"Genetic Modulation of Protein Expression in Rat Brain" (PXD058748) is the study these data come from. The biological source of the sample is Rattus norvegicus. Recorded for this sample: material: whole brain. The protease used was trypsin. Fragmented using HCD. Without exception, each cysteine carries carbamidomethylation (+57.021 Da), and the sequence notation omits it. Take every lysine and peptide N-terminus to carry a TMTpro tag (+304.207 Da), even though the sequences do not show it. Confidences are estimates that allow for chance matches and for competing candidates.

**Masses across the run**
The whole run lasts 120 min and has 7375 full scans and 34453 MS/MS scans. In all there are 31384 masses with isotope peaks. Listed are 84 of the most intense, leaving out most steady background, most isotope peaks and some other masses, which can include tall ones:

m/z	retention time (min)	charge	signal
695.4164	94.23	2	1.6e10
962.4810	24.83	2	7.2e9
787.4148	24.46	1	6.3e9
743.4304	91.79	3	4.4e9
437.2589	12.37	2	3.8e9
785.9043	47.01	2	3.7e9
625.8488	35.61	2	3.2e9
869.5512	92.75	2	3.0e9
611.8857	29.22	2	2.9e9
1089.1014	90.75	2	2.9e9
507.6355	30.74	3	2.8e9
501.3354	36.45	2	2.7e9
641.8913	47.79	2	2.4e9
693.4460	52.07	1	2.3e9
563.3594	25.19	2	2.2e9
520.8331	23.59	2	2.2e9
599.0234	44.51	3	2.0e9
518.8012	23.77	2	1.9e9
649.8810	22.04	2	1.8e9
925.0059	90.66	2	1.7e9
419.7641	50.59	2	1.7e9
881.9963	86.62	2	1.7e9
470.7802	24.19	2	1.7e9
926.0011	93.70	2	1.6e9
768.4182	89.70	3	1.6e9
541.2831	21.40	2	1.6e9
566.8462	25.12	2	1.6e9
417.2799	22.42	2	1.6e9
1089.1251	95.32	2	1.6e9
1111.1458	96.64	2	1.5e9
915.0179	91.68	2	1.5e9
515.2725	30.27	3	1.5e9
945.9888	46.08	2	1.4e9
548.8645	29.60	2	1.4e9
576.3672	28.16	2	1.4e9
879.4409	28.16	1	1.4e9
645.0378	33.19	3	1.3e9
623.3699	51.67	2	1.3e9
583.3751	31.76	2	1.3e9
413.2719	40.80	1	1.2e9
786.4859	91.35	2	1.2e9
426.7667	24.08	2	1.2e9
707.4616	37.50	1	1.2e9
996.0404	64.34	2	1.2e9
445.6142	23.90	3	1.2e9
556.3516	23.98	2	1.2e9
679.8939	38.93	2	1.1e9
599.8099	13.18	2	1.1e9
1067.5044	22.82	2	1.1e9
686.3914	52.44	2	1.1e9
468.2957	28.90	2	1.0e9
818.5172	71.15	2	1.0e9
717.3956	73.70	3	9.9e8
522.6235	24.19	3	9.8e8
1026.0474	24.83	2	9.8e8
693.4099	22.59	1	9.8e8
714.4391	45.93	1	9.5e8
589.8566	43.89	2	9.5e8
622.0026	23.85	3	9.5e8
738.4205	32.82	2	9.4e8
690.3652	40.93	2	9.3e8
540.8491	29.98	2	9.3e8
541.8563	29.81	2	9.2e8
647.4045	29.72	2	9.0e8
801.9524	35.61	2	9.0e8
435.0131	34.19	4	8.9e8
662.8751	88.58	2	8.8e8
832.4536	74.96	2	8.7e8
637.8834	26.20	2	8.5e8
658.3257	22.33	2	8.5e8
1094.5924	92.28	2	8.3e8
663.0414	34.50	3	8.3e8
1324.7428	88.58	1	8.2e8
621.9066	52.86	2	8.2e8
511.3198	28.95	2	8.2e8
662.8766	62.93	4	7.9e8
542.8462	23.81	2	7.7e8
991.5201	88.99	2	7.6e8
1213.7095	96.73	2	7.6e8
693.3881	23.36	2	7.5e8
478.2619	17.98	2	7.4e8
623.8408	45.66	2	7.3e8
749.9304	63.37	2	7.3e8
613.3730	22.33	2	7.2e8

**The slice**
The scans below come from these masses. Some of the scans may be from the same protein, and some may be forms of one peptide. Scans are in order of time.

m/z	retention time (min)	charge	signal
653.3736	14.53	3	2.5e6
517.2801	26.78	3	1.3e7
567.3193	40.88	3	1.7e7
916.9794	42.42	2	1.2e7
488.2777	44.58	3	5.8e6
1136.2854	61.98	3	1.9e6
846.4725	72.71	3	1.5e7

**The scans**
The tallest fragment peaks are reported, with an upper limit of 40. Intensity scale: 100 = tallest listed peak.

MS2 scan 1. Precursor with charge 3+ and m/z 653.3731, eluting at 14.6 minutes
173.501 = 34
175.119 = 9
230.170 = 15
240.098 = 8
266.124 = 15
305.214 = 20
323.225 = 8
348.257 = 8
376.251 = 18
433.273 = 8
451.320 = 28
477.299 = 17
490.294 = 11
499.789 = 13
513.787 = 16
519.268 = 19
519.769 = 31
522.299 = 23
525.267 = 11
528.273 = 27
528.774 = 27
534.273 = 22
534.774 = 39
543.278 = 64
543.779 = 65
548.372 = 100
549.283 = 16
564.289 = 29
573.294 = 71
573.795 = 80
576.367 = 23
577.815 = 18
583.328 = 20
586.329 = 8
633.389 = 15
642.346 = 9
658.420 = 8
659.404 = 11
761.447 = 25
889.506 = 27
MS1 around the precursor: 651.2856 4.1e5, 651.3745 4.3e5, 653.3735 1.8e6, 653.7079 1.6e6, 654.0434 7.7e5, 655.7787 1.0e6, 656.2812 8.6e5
Fragment ions:
451.320	y1 +K
548.372	y2 +P
376.251	b1 +A
477.299	b2 +T
576.367	b3 +V
633.389	b4 +G
761.447	b5 +Q
889.506	b6 +Q
513.787	b7++ +H
577.815	b8++ +Q
658.420	y3-H2O
659.404	y3-NH3
348.257	a1
305.214	tag ion
Proposed peptides:
1. ATVGQQHQQQPK [0.99]
Protein: YLP motif-containing protein 1 (Ylpm1, A0A0G2JYQ3)

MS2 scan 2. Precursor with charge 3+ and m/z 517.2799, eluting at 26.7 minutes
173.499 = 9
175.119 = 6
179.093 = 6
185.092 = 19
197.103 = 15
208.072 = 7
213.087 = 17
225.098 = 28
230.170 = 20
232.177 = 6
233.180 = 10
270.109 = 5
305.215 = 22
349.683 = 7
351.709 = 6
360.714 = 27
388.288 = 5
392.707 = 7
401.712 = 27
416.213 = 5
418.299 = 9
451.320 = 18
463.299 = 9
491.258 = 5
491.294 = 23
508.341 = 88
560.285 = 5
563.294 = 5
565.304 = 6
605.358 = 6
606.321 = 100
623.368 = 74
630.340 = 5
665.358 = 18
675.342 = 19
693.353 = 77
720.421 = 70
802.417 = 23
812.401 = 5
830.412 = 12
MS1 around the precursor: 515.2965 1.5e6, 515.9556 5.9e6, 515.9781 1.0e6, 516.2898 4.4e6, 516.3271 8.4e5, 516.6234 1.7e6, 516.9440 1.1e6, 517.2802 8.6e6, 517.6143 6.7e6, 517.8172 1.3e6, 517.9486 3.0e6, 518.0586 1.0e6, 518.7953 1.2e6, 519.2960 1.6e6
Fragment ions:
451.320	y1 +K
508.341	y2 +G
623.368	y3 +D
720.421	y4 +P
360.714	y4++
491.294	b1 +W
606.321	b2 +D
693.353	b3 +S
830.412	b4 +H
605.358	y3-H2O
351.709	y4-H2O++
675.342	b3-H2O
812.401	b4-H2O
463.299	a1
665.358	a3
802.417	a4
185.092	internal-PD-CO
197.103	internal-SH-CO
213.087	internal-PD
225.098	internal-SH
270.109	internal-PDG
305.215	tag ion
Proposed peptides:
1. WDSHPDGK [0.99]
Protein: Tubulin tyrosine ligase like 12 (Ttll12, D4A1Q9)

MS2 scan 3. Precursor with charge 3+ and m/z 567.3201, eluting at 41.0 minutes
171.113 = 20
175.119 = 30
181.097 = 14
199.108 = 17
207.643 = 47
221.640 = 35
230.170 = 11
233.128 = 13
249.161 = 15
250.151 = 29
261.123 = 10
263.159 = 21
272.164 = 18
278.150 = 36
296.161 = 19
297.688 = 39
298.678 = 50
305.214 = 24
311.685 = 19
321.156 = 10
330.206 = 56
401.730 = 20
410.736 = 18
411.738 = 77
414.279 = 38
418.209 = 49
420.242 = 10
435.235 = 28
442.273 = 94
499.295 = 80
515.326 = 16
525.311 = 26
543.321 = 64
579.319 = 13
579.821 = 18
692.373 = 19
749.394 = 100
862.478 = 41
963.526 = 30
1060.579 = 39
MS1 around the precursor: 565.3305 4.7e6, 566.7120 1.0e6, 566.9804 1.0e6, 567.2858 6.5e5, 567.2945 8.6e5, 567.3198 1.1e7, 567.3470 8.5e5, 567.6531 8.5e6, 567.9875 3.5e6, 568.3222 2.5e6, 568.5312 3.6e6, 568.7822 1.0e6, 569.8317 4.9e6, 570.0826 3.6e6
Fragment ions:
175.119	y1 +R
435.235	y3 +PY
692.373	y6 +GSL
749.394	y7 +G
862.478	y8 +I
963.526	y9 +T
1060.579	y10 +P
579.319	y11++ +P
442.273	b1 +H
221.640	b1++
543.321	b2 +T
272.164	b2++
321.156	y2-NH3
418.209	y3-NH3
525.311	b2-H2O
263.159	b2-H2O++
311.685	b3-H2O++
410.736	b5-H2O++
414.279	a1
515.326	a2
171.113	internal-IG
181.097	internal-TP-H2O
199.108	internal-TP
233.128	internal-PY-CO
261.123	internal-PY
278.150	internal-TPP-H2O
296.161	internal-TPP
305.214	tag ion
579.821	y11++ 13C
Proposed peptides:
1. HTPPTIGGSLPYR [0.99]
Protein: Thyroid hormone responsive protein (Abi2, O35823)

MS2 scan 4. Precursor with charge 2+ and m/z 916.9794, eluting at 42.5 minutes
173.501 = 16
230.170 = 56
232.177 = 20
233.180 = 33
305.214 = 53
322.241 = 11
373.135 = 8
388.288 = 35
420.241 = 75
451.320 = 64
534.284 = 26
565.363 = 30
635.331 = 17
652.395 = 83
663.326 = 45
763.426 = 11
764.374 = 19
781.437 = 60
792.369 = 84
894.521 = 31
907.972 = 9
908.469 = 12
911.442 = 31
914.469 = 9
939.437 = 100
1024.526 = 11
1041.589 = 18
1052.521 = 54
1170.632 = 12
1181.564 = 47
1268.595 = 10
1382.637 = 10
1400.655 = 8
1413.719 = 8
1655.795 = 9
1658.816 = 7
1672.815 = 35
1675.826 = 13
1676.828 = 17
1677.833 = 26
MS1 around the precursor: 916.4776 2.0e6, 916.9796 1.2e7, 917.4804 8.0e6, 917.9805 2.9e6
Fragment ions:
451.320	y1 +K
565.363	y2 +N
652.395	y3 +S
781.437	y4 +E
894.521	y5 +I
1041.589	y6 +F
1170.632	y7 +E
1413.719	y9 +NE
420.241	b1 +D
534.284	b2 +N
663.326	b3 +E
792.369	b4 +E
939.437	b5 +F
1052.521	b6 +I
1181.564	b7 +E
1268.595	b8 +S
1382.637	b9 +N
763.426	y4-H2O
635.331	a3
764.374	a4
911.442	a5
1024.526	a6
907.972	p-H2O++
908.469	p-NH3++
373.135	internal-NEE
305.214	tag ion
Proposed peptides:
1. DNEEFIESNK [0.99]
Protein: Ceruloplasmin (Cp, P13635)

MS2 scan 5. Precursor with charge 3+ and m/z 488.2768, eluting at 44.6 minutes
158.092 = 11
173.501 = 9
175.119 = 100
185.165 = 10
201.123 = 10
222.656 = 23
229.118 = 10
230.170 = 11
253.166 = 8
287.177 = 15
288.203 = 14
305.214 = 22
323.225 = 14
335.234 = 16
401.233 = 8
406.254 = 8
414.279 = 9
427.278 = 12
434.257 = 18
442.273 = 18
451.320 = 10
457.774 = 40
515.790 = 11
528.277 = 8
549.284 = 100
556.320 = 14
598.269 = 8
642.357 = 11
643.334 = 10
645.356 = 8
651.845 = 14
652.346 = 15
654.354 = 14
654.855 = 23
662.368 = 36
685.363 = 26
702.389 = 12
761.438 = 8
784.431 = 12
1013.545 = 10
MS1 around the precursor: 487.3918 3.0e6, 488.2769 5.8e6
Fragment ions:
175.119	y1 +R
222.656	y3++ +IR
287.177	y4++ +E
702.389	y5 +E
401.233	y6++ +V
457.774	y7++ +L
434.257	b1 +E
549.284	b2 +D
662.368	b3 +L
761.438	b4 +V
158.092	y1-NH3
427.278	y3-NH3
556.320	y4-NH3
685.363	y5-NH3
784.431	y6-NH3
201.123	internal-DL-CO
229.118	internal-DL
528.277	internal-EEIR
305.214	tag ion
Proposed peptides:
1. EDLVEEIRR [0.99]
Protein: Histidine--tRNA ligase, cytoplasmic (Hars1, Q4QQV4)

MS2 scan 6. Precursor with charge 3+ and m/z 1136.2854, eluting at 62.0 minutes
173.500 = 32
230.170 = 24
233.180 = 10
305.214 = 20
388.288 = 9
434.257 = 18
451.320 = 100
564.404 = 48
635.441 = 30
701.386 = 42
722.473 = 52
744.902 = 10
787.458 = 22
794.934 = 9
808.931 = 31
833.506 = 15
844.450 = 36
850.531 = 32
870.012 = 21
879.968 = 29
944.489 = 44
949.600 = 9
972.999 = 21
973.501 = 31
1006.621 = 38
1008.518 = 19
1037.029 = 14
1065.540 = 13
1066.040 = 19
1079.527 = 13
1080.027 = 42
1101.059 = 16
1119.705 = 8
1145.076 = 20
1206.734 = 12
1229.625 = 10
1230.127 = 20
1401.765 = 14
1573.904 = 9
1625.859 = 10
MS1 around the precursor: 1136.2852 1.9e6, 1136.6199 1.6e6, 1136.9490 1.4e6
Fragment ions:
451.320	y1 +K
564.404	y2 +L
635.441	y3 +A
722.473	y4 +S
850.531	y5 +Q
949.600	y6 +V
1006.621	y7 +G
1119.705	y8 +L
1206.734	y9 +S
434.257	b1 +E
1401.765	b10
701.386	b10++
744.902	b11++ +S
808.931	b12++ +Q
844.450	b13++ +A
879.968	b14++ +A
944.489	b15++ +E
972.999	b16++ +G
1008.518	b17++ +A
1037.029	b18++ +G
1065.540	b19++ +G
1101.059	b20++ +A
1229.625	b23++ +SLG
833.506	y5-NH3
787.458	b4-NH3
305.214	tag ion
973.501	b16++ 13C
1066.040	b19++ 13C
1230.127	b23++ 13C
Proposed peptides:
1. ELTRPVASQDSQAAEGAGGASLGVQSALK [0.99]
Protein: KN motif and ankyrin repeat domain-containing protein 2 (Kank2, D3ZD05)

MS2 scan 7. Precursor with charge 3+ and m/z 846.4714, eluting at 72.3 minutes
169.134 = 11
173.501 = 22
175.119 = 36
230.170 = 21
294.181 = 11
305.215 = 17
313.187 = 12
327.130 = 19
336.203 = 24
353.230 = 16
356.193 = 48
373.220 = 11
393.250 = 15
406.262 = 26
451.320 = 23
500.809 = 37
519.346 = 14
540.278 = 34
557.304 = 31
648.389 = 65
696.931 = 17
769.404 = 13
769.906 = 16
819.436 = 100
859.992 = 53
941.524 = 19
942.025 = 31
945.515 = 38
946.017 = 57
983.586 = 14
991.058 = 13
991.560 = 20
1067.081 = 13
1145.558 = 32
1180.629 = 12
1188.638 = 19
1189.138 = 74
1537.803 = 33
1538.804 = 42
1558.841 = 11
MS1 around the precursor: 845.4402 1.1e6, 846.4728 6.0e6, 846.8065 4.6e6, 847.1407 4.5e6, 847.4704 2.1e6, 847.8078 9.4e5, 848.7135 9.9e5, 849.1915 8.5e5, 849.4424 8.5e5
Fragment ions:
175.119	y1 +R
373.220	y3 +PT
557.304	y5 +PS
819.436	y7 +YV
1145.558	y10 +PND
1537.803	y14
769.404	y14++
945.515	y17++ +PVR
406.262	b1 +T
519.346	b2 +L
648.389	b3 +E
500.809	b6++ +PVR
696.931	b10++
859.992	b13++ +PND
941.524	b14++ +Y
991.058	b15++ +V
356.193	y3-NH3
540.278	y5-NH3
983.586	b6-NH3
294.181	internal-PPV
327.130	internal-PND
353.230	internal-PVR
393.250	internal-PPVV
305.215	tag ion
769.906	y14++ 13C
942.025	b14++ 13C
946.017	y17++ 13C
991.560	b15++ 13C
1538.804	y14 13C
Proposed peptides:
1. TLEPVRPPVVPNDYVPSPTR [0.99]
Protein: Thyroid hormone responsive protein (Abi2, O35823)

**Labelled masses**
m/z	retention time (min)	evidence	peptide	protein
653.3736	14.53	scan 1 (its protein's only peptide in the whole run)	ATVGQQHQQQPK	Ylpm1 (rests on one peptide)
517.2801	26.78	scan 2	WDSHPDGK	Ttll12
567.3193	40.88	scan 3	HTPPTIGGSLPYR	Abi2
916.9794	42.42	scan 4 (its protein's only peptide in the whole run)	DNEEFIESNK	Cp (rests on one peptide)
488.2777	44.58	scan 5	EDLVEEIRR	Hars1
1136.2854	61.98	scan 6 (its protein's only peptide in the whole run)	ELTRPVASQDSQAAEGAGGASLGVQSALK	Kank2 (rests on one peptide)
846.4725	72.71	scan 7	TLEPVRPPVVPNDYVPSPTR	Abi2

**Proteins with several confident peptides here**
- Scans 3 and 7: 2 peptides of Thyroid hormone responsive protein (Abi2, O35823). These scans cover residues 124-143 and 222-234 of its 543 residues.